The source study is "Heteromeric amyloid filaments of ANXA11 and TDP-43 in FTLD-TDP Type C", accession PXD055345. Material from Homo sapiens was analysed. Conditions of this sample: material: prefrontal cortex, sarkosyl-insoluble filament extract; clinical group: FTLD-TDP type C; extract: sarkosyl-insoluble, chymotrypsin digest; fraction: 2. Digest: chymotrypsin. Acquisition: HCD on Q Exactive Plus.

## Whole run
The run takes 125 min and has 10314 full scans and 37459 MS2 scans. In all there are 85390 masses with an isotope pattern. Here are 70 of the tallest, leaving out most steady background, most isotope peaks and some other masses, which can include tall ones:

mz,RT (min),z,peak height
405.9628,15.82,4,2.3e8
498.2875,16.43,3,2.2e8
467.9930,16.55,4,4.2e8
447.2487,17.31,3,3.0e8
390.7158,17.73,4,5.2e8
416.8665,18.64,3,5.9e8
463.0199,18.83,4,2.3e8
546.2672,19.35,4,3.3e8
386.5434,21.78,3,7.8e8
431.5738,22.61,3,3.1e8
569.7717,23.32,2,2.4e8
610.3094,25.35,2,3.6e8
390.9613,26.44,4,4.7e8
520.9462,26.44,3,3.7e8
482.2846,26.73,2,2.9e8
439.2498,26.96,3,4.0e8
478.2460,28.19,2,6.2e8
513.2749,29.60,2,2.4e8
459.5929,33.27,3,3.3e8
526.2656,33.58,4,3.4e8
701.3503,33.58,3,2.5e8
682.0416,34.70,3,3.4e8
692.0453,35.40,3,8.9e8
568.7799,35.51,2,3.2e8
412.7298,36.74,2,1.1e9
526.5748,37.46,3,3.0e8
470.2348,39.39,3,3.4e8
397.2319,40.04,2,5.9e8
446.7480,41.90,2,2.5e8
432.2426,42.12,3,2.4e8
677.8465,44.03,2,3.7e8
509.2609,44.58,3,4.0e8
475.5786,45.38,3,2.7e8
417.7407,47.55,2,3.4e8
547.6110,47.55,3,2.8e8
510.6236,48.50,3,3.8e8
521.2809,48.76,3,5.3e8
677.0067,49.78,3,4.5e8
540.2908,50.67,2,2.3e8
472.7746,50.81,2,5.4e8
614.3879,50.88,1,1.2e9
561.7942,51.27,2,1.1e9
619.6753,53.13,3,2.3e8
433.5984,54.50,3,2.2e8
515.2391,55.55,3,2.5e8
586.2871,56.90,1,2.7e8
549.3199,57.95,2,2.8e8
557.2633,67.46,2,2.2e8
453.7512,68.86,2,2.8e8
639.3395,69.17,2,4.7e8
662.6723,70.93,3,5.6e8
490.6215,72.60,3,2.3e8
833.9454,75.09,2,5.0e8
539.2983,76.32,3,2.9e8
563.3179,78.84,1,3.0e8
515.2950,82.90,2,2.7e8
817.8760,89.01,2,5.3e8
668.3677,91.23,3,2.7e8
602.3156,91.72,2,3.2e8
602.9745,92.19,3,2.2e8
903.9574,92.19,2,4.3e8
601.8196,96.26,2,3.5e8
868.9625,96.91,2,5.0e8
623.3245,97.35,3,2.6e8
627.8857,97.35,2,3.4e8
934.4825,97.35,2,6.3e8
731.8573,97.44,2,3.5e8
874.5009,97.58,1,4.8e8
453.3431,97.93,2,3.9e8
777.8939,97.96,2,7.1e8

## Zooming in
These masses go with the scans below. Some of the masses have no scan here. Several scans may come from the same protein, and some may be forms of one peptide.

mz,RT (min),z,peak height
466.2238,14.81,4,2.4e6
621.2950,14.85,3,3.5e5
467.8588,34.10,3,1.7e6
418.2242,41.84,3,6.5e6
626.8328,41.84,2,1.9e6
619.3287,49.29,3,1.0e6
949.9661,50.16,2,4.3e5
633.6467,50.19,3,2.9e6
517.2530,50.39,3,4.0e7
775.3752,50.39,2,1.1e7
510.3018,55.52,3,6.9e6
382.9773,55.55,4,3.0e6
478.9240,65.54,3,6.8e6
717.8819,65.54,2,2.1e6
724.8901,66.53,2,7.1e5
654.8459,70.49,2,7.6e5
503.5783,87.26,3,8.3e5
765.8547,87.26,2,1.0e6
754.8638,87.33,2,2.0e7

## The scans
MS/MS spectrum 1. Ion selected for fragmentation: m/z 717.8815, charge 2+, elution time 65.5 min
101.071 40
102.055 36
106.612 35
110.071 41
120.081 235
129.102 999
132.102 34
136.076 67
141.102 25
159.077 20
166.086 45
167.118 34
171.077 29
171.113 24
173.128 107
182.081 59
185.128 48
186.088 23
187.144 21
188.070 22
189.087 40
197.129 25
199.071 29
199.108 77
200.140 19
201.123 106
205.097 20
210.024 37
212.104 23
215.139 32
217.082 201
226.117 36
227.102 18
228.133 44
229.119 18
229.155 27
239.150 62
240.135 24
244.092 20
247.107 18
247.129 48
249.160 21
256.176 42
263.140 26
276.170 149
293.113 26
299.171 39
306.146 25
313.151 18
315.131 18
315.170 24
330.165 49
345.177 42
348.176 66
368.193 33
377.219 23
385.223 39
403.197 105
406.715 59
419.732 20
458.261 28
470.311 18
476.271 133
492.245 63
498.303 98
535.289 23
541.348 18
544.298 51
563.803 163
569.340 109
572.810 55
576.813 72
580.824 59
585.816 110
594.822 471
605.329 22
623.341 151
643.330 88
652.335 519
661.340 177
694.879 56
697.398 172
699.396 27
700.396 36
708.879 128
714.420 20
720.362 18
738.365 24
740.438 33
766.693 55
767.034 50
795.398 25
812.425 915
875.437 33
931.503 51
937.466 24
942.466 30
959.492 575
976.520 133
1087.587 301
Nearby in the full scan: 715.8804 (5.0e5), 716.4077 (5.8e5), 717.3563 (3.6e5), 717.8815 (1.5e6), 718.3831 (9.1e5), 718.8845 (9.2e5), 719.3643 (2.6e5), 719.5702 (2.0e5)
What each peak is:
132.10 y1
247.13 y2
348.18 y3
476.27 y4
623.34 y5
738.37 y6
937.47 y8
256.18 b2
385.22 b3
498.30 b4
569.34 b5
697.40 b6
812.43 b7
406.72 b7²⁺
959.49 b8
1087.59 b9
544.30 b9²⁺
594.82 b10²⁺
652.34 b11²⁺
229.12 y2-H2O
330.17 y3-H2O
458.26 y4-H2O
605.33 y5-H2O
720.36 y6-H2O
239.15 b2-NH3
368.19 b3-NH3
795.40 b7-NH3
942.47 b8-NH3
535.29 b9-H2O²⁺
585.82 b10-H2O²⁺
643.33 b11-H2O²⁺
470.31 a4
541.35 a5
931.50 a8
708.88 prec-H2O²⁺
185.13 internal IA
189.09 internal TD-CO
199.07 internal TD-H2O
217.08 internal TD
244.09 internal QD
276.17 internal FK
315.13 internal AQD
345.18 internal KTD
377.22 internal FKT
492.25 internal DFKT
101.07 Imm-Q
102.06 Imm-E
120.08 Imm-F
Shortlist:
1. VREIAQDFKTDL (99%)

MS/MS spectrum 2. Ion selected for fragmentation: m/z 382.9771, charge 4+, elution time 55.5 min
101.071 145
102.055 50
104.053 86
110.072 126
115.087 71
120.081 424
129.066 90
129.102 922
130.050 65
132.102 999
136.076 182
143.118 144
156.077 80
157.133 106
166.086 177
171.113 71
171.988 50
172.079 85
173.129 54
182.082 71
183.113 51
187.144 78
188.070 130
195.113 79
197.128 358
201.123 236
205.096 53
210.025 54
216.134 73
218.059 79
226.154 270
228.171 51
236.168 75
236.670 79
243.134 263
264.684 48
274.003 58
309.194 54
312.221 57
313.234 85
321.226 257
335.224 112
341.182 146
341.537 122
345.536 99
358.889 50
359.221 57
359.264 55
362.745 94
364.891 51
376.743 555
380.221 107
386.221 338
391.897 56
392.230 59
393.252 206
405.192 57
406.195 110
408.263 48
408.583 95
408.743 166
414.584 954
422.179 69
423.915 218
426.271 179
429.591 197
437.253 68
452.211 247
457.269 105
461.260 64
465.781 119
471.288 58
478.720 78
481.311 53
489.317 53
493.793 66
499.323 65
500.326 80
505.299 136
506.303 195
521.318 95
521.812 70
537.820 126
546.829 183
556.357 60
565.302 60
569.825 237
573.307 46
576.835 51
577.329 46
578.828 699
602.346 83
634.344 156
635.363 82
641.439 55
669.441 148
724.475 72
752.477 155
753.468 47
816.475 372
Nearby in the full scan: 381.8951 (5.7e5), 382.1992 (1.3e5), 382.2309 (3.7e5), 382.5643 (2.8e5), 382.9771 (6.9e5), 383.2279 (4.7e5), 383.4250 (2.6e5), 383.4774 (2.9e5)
What each peak is:
132.10 y1
556.36 b5
669.44 b6
335.22 b6²⁺
816.48 b7
408.74 b7²⁺
457.27 b8²⁺
521.32 b9²⁺
578.83 b10²⁺
386.22 b10³⁺
423.92 b11³⁺
243.13 y2-NH3
183.11 b2-NH3
752.48 b7-CH4SO
569.83 b10-H2O²⁺
341.18 internal PKD
101.07 Imm-Q
104.05 Imm-M
Shortlist:
1. AKRVTIM[+15.9949]PKDIQL (98%)

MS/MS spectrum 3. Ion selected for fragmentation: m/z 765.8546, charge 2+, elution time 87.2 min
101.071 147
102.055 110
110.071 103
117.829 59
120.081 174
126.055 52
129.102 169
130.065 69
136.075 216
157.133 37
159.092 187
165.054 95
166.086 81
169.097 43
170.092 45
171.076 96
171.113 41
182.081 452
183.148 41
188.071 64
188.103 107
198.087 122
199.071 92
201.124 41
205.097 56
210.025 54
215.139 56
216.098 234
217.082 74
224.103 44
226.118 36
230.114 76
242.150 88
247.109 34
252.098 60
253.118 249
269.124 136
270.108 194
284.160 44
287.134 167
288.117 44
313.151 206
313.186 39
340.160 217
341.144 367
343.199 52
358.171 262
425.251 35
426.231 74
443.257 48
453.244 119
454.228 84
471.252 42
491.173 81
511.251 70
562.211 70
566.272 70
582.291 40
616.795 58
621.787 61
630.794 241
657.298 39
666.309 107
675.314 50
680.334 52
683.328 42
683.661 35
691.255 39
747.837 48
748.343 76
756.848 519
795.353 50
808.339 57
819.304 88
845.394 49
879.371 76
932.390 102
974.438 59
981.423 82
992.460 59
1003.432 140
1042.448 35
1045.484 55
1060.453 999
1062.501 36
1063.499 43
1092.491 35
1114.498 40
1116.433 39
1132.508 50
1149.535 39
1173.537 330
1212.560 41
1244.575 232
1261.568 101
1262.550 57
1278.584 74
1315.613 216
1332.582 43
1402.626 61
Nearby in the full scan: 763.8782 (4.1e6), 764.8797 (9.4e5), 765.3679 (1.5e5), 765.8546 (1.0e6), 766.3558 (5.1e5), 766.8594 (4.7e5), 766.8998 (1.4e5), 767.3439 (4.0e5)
What each peak is: none
Shortlist: unassigned

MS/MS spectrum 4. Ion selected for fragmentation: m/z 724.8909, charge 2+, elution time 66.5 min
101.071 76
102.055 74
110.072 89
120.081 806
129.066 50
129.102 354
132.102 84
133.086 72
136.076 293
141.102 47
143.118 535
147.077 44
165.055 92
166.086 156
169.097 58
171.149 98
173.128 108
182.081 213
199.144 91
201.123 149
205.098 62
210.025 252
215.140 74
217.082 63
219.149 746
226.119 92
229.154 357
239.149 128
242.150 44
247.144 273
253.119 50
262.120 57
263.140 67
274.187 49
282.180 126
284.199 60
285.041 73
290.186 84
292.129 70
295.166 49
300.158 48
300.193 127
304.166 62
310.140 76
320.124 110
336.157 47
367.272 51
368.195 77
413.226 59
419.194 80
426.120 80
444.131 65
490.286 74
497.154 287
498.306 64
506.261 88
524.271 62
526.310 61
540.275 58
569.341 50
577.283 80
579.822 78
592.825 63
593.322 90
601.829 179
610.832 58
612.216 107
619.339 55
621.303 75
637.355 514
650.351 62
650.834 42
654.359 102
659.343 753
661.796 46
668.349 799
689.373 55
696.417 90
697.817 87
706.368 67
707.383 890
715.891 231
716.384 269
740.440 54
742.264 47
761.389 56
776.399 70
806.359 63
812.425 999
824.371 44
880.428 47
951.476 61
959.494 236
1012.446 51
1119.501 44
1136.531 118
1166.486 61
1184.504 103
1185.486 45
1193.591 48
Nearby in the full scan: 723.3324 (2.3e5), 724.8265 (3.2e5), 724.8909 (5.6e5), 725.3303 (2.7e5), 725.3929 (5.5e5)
Relative to scan 1, the neutral mass is about 14.02 Da heavier. The peaks in common include that scan's b4, b5, b7, b8 and y1. Shifted by that mass, divided by the ion's charge: that scan's b10²⁺ to 601.83, b11²⁺ to 659.34, y4 to 490.29, y5 to 637.36, y8 to 951.48.
What each peak is:
132.10 y1
490.29 y4
637.36 y5
951.48 y8
498.31 b4
569.34 b5
812.43 b7
959.49 b8
601.83 b10²⁺
659.34 b11²⁺
619.34 y5-H2O
524.27 y9-NH3²⁺
239.15 b2-NH3
368.20 b3-NH3
592.83 b10-H2O²⁺
593.32 b10-NH3²⁺
650.83 b11-NH3²⁺
715.89 prec-H2O²⁺
506.26 internal DFK[+14.0157]T
101.07 Imm-Q
102.06 Imm-E
120.08 Imm-F
Shortlist:
1. VREIAQDFK[+14.0157]TDL (85%)

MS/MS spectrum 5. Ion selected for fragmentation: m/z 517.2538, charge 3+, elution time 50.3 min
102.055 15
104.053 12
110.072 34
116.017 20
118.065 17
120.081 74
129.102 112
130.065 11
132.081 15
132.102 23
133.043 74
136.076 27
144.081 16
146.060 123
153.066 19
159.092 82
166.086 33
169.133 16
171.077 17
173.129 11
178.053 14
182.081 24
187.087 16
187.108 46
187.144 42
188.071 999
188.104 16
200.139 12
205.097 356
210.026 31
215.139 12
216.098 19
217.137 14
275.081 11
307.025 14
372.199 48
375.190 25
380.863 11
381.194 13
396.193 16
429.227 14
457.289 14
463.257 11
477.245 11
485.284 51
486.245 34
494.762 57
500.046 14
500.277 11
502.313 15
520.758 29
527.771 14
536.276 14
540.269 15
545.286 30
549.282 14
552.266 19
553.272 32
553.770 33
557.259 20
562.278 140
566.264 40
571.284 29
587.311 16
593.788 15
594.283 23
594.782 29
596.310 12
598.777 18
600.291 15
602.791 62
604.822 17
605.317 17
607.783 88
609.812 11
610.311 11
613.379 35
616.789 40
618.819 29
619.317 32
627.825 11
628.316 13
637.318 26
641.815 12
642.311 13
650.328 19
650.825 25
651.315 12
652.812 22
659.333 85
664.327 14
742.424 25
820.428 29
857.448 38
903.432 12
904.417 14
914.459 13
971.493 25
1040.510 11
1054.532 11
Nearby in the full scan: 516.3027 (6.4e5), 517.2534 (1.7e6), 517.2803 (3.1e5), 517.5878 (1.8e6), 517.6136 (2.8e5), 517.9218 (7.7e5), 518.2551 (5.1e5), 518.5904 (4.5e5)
What each peak is:
205.10 y1
216.10 b2
372.20 b3
485.28 b4
613.38 b5
742.42 b6
857.45 b7
429.23 b7²⁺
971.49 b9
486.25 b9²⁺
566.26 b10²⁺
616.79 b11²⁺
187.09 y1-H2O
477.25 b9-H2O²⁺
557.26 b10-H2O²⁺
607.78 b11-H2O²⁺
664.33 b12-H2O²⁺
188.10 a2
457.29 a4
275.08 internal GGC[+57.0215]
102.06 Imm-E
133.04 Imm-C(cam)
159.09 Imm-W
Shortlist:
1. NTRLKEDGGC[+57.0215]TIW (99%)

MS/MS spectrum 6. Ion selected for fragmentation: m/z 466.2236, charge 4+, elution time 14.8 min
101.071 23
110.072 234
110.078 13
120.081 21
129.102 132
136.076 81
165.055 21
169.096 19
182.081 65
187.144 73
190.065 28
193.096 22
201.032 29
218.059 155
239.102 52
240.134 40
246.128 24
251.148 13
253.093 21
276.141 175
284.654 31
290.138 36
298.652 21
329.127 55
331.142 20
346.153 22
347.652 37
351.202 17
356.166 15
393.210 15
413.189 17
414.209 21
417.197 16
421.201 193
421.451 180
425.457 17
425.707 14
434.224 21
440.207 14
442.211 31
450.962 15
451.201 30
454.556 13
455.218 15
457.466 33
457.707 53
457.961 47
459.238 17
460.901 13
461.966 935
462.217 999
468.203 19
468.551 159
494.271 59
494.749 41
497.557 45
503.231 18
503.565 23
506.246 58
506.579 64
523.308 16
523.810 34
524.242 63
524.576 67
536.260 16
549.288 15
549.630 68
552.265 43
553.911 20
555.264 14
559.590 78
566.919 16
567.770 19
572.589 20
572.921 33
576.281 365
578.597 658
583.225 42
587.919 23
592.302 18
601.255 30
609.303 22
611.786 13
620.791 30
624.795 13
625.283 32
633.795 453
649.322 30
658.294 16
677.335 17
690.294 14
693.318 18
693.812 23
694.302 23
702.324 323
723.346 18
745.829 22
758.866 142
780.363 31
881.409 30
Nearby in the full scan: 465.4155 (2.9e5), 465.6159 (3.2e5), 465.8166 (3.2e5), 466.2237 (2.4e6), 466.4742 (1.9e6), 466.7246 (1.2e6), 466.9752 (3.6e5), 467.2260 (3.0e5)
What each peak is:
182.08 y1
239.10 y2
494.27 y4
609.30 y5
723.35 y6
780.36 y7
881.41 y8
576.28 y10²⁺
633.80 y11²⁺
702.32 y12²⁺
468.55 y12³⁺
758.87 y13²⁺
506.25 y13³⁺
559.59 y14³⁺
578.60 y15³⁺
346.15 b3
459.24 b4
298.65 b5²⁺
356.17 b6²⁺
413.19 b7²⁺
567.77 y10-NH3²⁺
624.80 y11-H2O²⁺
625.28 y11-NH3²⁺
693.81 y12-NH3²⁺
169.10 b2-NH3
329.13 b3-NH3
442.21 b4-NH3
290.14 b5-NH3²⁺
693.32 b6-H2O
694.30 b6-NH3
347.65 b6-NH3²⁺
461.97 prec-NH3⁴⁺
190.07 internal GC[+57.0215]-CO
218.06 internal GC[+57.0215]
251.15 internal IH
253.09 internal HD
331.14 internal GC[+57.0215]I
468.20 internal GC[+57.0215]IH
110.07 Imm-H
136.08 Imm-Y
462.22 prec-NH3⁴⁺ iso1
506.58 y13³⁺ iso1
Shortlist:
1. KGC[+57.0215]IHDNRTGNDRVGY (99%)

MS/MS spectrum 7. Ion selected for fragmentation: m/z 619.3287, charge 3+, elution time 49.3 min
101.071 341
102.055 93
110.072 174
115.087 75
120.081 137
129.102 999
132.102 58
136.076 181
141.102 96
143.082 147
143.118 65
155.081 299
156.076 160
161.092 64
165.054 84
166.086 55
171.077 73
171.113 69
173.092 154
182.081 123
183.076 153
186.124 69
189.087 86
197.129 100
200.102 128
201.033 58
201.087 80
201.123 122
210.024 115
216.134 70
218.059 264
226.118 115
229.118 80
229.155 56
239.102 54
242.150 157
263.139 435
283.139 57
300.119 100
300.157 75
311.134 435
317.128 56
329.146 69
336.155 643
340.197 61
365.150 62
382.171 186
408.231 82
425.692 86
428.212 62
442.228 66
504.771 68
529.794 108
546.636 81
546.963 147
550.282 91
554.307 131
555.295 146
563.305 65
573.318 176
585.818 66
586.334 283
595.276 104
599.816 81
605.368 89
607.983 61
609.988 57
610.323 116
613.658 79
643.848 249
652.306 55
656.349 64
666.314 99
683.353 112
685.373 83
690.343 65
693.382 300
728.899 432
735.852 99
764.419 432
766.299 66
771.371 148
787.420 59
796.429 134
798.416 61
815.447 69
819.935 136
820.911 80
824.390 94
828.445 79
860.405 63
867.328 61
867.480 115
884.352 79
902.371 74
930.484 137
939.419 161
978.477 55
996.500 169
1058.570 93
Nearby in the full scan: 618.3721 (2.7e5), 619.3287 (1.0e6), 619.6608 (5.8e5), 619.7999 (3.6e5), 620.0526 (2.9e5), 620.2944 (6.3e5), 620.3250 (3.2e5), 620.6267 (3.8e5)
What each peak is:
132.10 y1
229.16 y2
573.32 y5
408.23 y7²⁺
930.48 y8
1058.57 y9
529.79 y9²⁺
586.33 y10²⁺
643.85 y11²⁺
693.38 y12²⁺
728.90 y13²⁺
764.42 y14²⁺
828.45 y15²⁺
201.09 b2
329.15 b3
819.94 y15-NH3²⁺
183.08 b2-H2O
311.13 b3-H2O
382.17 b4-H2O
102.06 a1
173.09 a2
613.66 prec-NH3³⁺
242.15 internal AAV
101.07 Imm-Q
Shortlist:
1. EAQAAVDIKDNKGMRPL (99%)

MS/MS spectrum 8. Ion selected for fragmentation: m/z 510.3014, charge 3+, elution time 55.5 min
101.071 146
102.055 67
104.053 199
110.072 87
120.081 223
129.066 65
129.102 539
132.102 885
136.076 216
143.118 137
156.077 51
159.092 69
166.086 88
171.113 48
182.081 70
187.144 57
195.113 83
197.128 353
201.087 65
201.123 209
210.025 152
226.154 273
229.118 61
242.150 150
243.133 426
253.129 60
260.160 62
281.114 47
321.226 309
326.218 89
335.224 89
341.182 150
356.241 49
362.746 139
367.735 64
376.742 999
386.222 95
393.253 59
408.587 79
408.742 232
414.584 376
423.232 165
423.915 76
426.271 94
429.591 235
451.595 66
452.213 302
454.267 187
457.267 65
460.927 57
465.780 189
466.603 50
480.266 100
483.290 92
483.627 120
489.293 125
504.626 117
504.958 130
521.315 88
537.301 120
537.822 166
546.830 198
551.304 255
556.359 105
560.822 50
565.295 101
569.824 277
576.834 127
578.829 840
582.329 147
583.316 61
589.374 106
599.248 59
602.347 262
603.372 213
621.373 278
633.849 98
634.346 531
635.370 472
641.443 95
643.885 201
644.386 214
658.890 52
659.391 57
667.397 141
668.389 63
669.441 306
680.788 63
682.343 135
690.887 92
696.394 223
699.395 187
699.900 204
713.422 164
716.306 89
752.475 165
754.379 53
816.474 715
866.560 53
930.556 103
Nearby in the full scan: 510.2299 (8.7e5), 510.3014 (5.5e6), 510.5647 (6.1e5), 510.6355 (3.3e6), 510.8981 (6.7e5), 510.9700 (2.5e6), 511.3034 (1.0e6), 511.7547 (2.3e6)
Same neutral mass as scan 2, in a different charge state and at about the same time. Shared peaks include that scan's b6, b6²⁺, b7, b7²⁺, b8²⁺, b9²⁺, b10²⁺ and y1.
What each peak is:
132.10 y1
260.16 y2
713.42 y6
356.24 b3
556.36 b5
669.44 b6
335.22 b6²⁺
816.47 b7
408.74 b7²⁺
457.27 b8²⁺
521.32 b9²⁺
578.83 b10²⁺
635.37 b11²⁺
699.40 b12²⁺
242.15 y2-H2O
243.13 y2-NH3
696.39 y6-NH3
326.22 b6-H2O²⁺
752.48 b7-CH4SO
569.82 b10-H2O²⁺
690.89 b12-NH3²⁺
641.44 a6
504.63 prec-NH3³⁺
341.18 internal PKD
454.27 internal PKDI
101.07 Imm-Q
104.05 Imm-M
504.96 prec-NH3³⁺ iso1
699.90 b12²⁺ iso1
Shortlist:
1. AKRVTIM[+15.9949]PKDIQL (99%)

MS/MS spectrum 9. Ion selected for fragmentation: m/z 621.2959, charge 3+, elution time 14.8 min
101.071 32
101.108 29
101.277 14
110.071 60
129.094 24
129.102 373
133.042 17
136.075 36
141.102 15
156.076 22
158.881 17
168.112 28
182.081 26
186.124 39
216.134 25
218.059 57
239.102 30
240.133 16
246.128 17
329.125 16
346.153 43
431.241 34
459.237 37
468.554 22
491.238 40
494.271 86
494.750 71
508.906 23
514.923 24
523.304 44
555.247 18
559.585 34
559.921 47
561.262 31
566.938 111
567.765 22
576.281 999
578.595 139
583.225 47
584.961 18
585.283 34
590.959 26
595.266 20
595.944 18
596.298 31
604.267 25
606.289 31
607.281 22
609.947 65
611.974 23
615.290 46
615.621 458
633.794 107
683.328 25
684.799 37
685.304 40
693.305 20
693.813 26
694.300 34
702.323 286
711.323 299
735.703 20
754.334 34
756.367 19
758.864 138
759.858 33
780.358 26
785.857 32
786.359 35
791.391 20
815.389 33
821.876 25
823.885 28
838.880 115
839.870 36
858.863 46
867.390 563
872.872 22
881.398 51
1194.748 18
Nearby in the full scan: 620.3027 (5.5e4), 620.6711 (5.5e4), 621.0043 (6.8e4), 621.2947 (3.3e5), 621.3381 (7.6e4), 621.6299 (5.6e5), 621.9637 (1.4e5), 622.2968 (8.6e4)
The same neutral mass as scan 6, at another charge and at about the same time. The peaks in common include that scan's y4, y7, y10²⁺, y11²⁺, y12²⁺, y13²⁺, y14³⁺ and y15³⁺.
What each peak is:
182.08 y1
239.10 y2
494.27 y4
780.36 y7
576.28 y10²⁺
633.79 y11²⁺
702.32 y12²⁺
758.86 y13²⁺
838.88 y14²⁺
559.59 y14³⁺
867.39 y15²⁺
578.60 y15³⁺
186.12 b2
346.15 b3
459.24 b4
596.30 b5
711.32 b6
491.24 b8²⁺
684.80 b12²⁺
567.77 y10-NH3²⁺
693.81 y12-NH3²⁺
168.11 b2-H2O
329.13 b3-NH3
693.31 b6-H2O
694.30 b6-NH3
561.26 b10-H2O²⁺
101.11 a1
431.24 a4
683.33 a6
615.29 prec-H2O³⁺
615.62 prec-NH3³⁺
218.06 internal GC[+57.0215]
110.07 Imm-H
133.04 Imm-C(cam)
136.08 Imm-Y
559.92 y14³⁺ iso1
685.30 b12²⁺ iso1
Shortlist:
1. KGC[+57.0215]IHDNRTGNDRVGY (99%)

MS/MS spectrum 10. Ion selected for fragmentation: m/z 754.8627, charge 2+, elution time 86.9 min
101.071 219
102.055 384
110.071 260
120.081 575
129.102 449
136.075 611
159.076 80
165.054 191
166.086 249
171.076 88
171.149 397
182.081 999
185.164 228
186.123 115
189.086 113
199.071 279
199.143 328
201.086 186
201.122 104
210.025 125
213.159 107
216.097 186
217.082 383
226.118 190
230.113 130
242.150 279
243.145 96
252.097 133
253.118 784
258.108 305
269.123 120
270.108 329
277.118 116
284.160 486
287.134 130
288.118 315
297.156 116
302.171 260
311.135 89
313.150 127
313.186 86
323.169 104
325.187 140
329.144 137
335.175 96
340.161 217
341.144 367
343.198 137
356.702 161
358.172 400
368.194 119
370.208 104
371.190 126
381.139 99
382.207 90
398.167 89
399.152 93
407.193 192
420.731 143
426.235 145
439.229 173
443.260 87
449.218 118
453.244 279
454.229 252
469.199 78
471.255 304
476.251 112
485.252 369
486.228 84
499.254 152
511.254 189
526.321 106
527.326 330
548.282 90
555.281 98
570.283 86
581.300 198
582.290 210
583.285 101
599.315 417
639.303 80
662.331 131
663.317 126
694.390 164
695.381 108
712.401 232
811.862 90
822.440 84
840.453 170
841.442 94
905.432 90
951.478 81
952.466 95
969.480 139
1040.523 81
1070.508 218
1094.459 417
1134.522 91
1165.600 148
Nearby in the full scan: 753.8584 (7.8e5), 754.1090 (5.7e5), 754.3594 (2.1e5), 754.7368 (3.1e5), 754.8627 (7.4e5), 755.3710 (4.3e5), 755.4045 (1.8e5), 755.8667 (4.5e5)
What each peak is:
182.08 y1
253.12 y2
469.20 y4
216.10 b2
287.13 b3
358.17 b4
471.26 b5
599.32 b7
712.40 b8
840.45 b9
1040.52 b11
1134.52 y11-NH3
199.07 b2-NH3
269.12 b3-H2O
270.11 b3-NH3
340.16 b4-H2O
341.14 b4-NH3
453.24 b5-H2O
454.23 b5-NH3
511.25 b6-NH3
581.30 b7-H2O
582.29 b7-NH3
694.39 b8-H2O
822.44 b9-H2O
951.48 b10-H2O
952.47 b10-NH3
101.07 a1
443.26 a5
230.11 internal SAA
242.15 internal AIG
288.12 internal EAS
311.14 internal QEA-H2O
313.19 internal ALQ
329.14 internal QEA
343.20 internal SAAI
370.21 internal GALQ
371.19 internal LQE
102.06 Imm-E
136.08 Imm-Y
Shortlist:
1. QSAAIGALQEASEAY (99%)

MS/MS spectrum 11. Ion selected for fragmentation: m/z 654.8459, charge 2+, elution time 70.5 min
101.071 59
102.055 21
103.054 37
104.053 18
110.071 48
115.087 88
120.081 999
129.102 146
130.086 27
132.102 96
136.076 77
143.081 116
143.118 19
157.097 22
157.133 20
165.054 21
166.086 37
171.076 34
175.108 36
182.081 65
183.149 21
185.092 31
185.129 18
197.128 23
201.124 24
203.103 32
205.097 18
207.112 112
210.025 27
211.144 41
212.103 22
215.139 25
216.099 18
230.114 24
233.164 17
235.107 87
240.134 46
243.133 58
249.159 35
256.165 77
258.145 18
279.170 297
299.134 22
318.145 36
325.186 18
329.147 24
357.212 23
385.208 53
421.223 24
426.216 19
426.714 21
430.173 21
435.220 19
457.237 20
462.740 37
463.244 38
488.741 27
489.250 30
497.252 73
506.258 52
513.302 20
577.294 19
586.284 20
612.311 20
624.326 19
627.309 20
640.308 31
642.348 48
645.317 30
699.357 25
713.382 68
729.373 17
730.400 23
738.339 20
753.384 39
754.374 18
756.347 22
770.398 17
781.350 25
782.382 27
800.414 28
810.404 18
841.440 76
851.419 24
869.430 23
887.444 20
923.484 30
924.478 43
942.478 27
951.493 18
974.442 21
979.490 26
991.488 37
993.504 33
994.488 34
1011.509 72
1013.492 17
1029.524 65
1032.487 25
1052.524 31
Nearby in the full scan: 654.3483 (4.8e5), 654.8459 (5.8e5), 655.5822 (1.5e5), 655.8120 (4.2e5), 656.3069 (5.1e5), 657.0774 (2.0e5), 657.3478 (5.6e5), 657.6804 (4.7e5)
What each peak is:
132.10 y1
279.17 y2
923.48 y8
1052.52 y9
143.08 b2
256.17 b3
385.21 b4
513.30 b5
642.35 b6
713.38 b7
841.44 b8
421.22 b8²⁺
1029.52 b10
577.29 y5-H2O
924.48 b9-H2O
462.74 b9-H2O²⁺
1011.51 b10-H2O
506.26 b10-H2O²⁺
115.09 a2
357.21 a4
157.13 internal AL-CO
185.13 internal AL
207.11 internal SF-CO
212.10 internal QT-H2O
215.14 internal LE-CO
230.11 internal QT
235.11 internal SF
240.13 internal EK-H2O
243.13 internal LE
258.15 internal EK
329.15 internal EAQ
457.24 internal KEAQ
101.07 Imm-Q
102.06 Imm-E
120.08 Imm-F
463.24 b9-H2O²⁺ iso1
Shortlist:
1. AALEKEAQTSFL via the M+1 peak (99%)

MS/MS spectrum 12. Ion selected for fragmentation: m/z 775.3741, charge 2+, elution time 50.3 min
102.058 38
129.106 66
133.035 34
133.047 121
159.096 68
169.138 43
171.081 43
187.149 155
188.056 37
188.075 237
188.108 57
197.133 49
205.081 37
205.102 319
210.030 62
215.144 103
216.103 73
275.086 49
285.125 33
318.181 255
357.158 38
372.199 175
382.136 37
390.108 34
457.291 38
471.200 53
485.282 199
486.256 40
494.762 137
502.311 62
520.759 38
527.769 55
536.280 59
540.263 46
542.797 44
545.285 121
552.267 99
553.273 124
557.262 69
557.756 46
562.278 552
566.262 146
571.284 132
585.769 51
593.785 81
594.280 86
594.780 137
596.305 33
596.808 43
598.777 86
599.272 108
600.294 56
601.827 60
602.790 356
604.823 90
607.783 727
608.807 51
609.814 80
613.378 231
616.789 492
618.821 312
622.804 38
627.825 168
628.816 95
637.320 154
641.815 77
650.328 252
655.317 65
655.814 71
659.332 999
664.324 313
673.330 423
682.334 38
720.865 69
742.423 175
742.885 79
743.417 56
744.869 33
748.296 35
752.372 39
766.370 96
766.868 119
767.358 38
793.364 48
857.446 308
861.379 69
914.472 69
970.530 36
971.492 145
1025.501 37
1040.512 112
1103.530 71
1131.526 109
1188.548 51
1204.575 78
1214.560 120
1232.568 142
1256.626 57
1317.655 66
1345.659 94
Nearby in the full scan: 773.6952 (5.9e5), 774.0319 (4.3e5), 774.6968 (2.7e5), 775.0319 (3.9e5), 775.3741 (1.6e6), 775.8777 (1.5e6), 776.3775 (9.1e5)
Same neutral mass as scan 5, at another charge and at about the same time. Shared peaks include that scan's b4, b5, b6, b7, b9, b9²⁺, b10²⁺ and b11²⁺.
What each peak is:
318.18 y2
372.20 b3
485.28 b4
613.38 b5
742.42 b6
857.45 b7
914.47 b8
971.49 b9
486.26 b9²⁺
1131.53 b10
566.26 b10²⁺
1232.57 b11
616.79 b11²⁺
1345.66 b12
673.33 b12²⁺
557.26 b10-H2O²⁺
557.76 b10-NH3²⁺
1214.56 b11-H2O
607.78 b11-H2O²⁺
664.32 b12-H2O²⁺
457.29 a4
1103.53 a10
1204.58 a11
1317.66 a12
766.37 prec-H2O²⁺
766.87 prec-NH3²⁺
390.11 internal DGGC[+57.0215]
Shortlist:
1. NTRLKEDGGC[+57.0215]TIW (99%)

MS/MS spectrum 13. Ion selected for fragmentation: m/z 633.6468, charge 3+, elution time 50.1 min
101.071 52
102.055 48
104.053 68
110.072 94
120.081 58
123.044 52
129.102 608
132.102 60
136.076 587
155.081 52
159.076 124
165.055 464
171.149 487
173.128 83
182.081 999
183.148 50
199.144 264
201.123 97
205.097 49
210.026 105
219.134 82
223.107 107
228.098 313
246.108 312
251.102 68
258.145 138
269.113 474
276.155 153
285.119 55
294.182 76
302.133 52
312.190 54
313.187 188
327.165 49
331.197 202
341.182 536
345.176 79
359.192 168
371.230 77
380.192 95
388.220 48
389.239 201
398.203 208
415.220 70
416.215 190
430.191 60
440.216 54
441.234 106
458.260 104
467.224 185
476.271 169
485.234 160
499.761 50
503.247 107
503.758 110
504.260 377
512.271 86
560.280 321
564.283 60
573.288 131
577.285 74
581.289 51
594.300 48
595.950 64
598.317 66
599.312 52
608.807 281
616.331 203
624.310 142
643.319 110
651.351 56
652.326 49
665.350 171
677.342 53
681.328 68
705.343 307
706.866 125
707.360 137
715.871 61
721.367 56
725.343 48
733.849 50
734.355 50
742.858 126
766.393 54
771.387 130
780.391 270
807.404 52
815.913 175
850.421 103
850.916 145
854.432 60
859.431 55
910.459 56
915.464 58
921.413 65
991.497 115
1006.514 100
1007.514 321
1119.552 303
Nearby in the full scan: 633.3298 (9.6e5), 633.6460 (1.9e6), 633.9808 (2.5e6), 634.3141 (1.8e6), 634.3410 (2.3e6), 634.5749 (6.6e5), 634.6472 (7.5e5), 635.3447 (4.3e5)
What each peak is:
182.08 y1
269.11 y2
742.86 y13²⁺
199.14 b2
415.22 b4
512.27 b5
854.43 b8
991.50 b9
1119.55 b10
560.28 b10²⁺
608.81 b11²⁺
665.35 b12²⁺
715.87 b13²⁺
815.91 b15²⁺
859.43 b16²⁺
251.10 y2-H2O
733.85 y13-H2O²⁺
651.35 b6-NH3
706.87 b13-H2O²⁺
707.36 b13-NH3²⁺
771.39 b14-H2O²⁺
807.40 b15-NH3²⁺
850.42 b16-H2O²⁺
850.92 b16-NH3²⁺
171.15 a2
294.18 internal PLT-H2O
302.13 internal TEA
312.19 internal PLT
441.23 internal PLTE
577.29 internal PRADH
705.34 internal PRADHQ
101.07 Imm-Q
102.06 Imm-E
110.07 Imm-H
136.08 Imm-Y
734.36 y13-H2O²⁺ iso1
Shortlist:
1. VVTDPRADHQPLTEASY (99%)

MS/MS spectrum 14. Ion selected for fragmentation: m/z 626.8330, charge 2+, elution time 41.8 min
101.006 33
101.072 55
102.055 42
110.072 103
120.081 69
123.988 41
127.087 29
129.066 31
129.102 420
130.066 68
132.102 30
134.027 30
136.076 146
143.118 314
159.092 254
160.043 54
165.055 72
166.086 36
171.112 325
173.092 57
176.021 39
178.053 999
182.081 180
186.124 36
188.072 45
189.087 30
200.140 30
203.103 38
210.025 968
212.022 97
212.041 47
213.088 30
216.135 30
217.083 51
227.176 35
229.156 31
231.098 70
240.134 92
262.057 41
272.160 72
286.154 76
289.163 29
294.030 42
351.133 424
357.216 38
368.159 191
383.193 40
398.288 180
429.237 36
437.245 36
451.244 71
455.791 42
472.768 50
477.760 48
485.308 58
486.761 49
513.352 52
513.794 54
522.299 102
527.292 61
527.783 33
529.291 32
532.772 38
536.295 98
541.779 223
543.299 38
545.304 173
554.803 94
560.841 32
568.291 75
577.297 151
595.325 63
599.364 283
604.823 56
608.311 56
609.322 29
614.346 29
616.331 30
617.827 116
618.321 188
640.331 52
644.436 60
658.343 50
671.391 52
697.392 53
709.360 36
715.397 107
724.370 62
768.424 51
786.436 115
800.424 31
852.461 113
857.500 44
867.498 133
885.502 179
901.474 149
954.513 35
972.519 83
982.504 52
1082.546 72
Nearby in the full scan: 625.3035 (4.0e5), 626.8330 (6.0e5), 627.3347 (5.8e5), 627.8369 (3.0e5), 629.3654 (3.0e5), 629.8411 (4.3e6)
What each peak is:
182.08 y1
368.16 y2
595.33 y4
724.37 y5
852.46 y6
1082.55 y8
541.78 y8²⁺
577.30 y9²⁺
171.11 b2
272.16 b3
658.34 b6
786.44 b7
885.50 b8
536.30 b9²⁺
532.77 y8-H2O²⁺
568.29 y9-H2O²⁺
383.19 b4-H2O
640.33 b6-H2O
768.42 b7-H2O
867.50 b8-H2O
527.29 b9-H2O²⁺
527.78 b9-NH3²⁺
143.12 a2
617.83 prec-H2O²⁺
618.32 prec-NH3²⁺
485.31 internal KEKV
102.06 Imm-E
136.08 Imm-Y
159.09 Imm-W
Shortlist:
1. VATEKEKVWY (99%)

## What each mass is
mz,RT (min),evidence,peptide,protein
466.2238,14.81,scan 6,KGC[+57.0215]IHDNRTGNDRVGY,CASKIN1
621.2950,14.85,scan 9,KGC[+57.0215]IHDNRTGNDRVGY,CASKIN1
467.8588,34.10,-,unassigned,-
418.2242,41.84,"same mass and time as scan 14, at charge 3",VATEKEKVWY,DDX1
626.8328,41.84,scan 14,VATEKEKVWY,DDX1
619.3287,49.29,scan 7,EAQAAVDIKDNKGMRPL,CASKIN1
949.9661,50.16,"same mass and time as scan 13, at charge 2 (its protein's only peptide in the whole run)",VVTDPRADHQPLTEASY,RPSA2 (or a close relative) (rests on one peptide)
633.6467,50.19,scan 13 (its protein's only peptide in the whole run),VVTDPRADHQPLTEASY,RPSA2 (or a close relative) (rests on one peptide)
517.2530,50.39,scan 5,NTRLKEDGGC[+57.0215]TIW,DDX1
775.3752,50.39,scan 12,NTRLKEDGGC[+57.0215]TIW,DDX1
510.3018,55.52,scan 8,AKRVTIM[+15.9949]PKDIQL,H3-3A (or a close relative)
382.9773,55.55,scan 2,AKRVTIM[+15.9949]PKDIQL,H3-3A (or a close relative)
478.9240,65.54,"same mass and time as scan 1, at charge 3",VREIAQDFKTDL,H3-3A (or a close relative)
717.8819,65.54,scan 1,VREIAQDFKTDL,H3-3A (or a close relative)
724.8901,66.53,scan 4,VREIAQDFK[+14.0157]TDL,H3-3A (or a close relative)
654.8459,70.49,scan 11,AALEKEAQTSFL via the M+1 peak,DDX1
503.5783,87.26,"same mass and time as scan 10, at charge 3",QSAAIGALQEASEAY,H3-3A (or a close relative)
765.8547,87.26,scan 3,unassigned,-
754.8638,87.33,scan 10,QSAAIGALQEASEAY,H3-3A (or a close relative)

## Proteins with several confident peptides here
- Scans 1, 2, 4, 8 and 10: 3 peptides of Histone H3.3 (H3-3A, P84243). These scans cover residues 72-83, 86-100 and 115-127 of its 136 residues. Each could also come from a close relative.
- Scans 5, 11, 12 and 14: 3 peptides of ATP-dependent RNA helicase DDX1 (DDX1, Q92499). These scans cover residues 619-628, 640-652 and 716-727 of its 740 residues.
- Scans 6, 7 and 9: 2 peptides of Caskin-1 (CASKIN1, Q8WXD9). These scans cover residues 70-86 and 321-336 of its 1431 residues.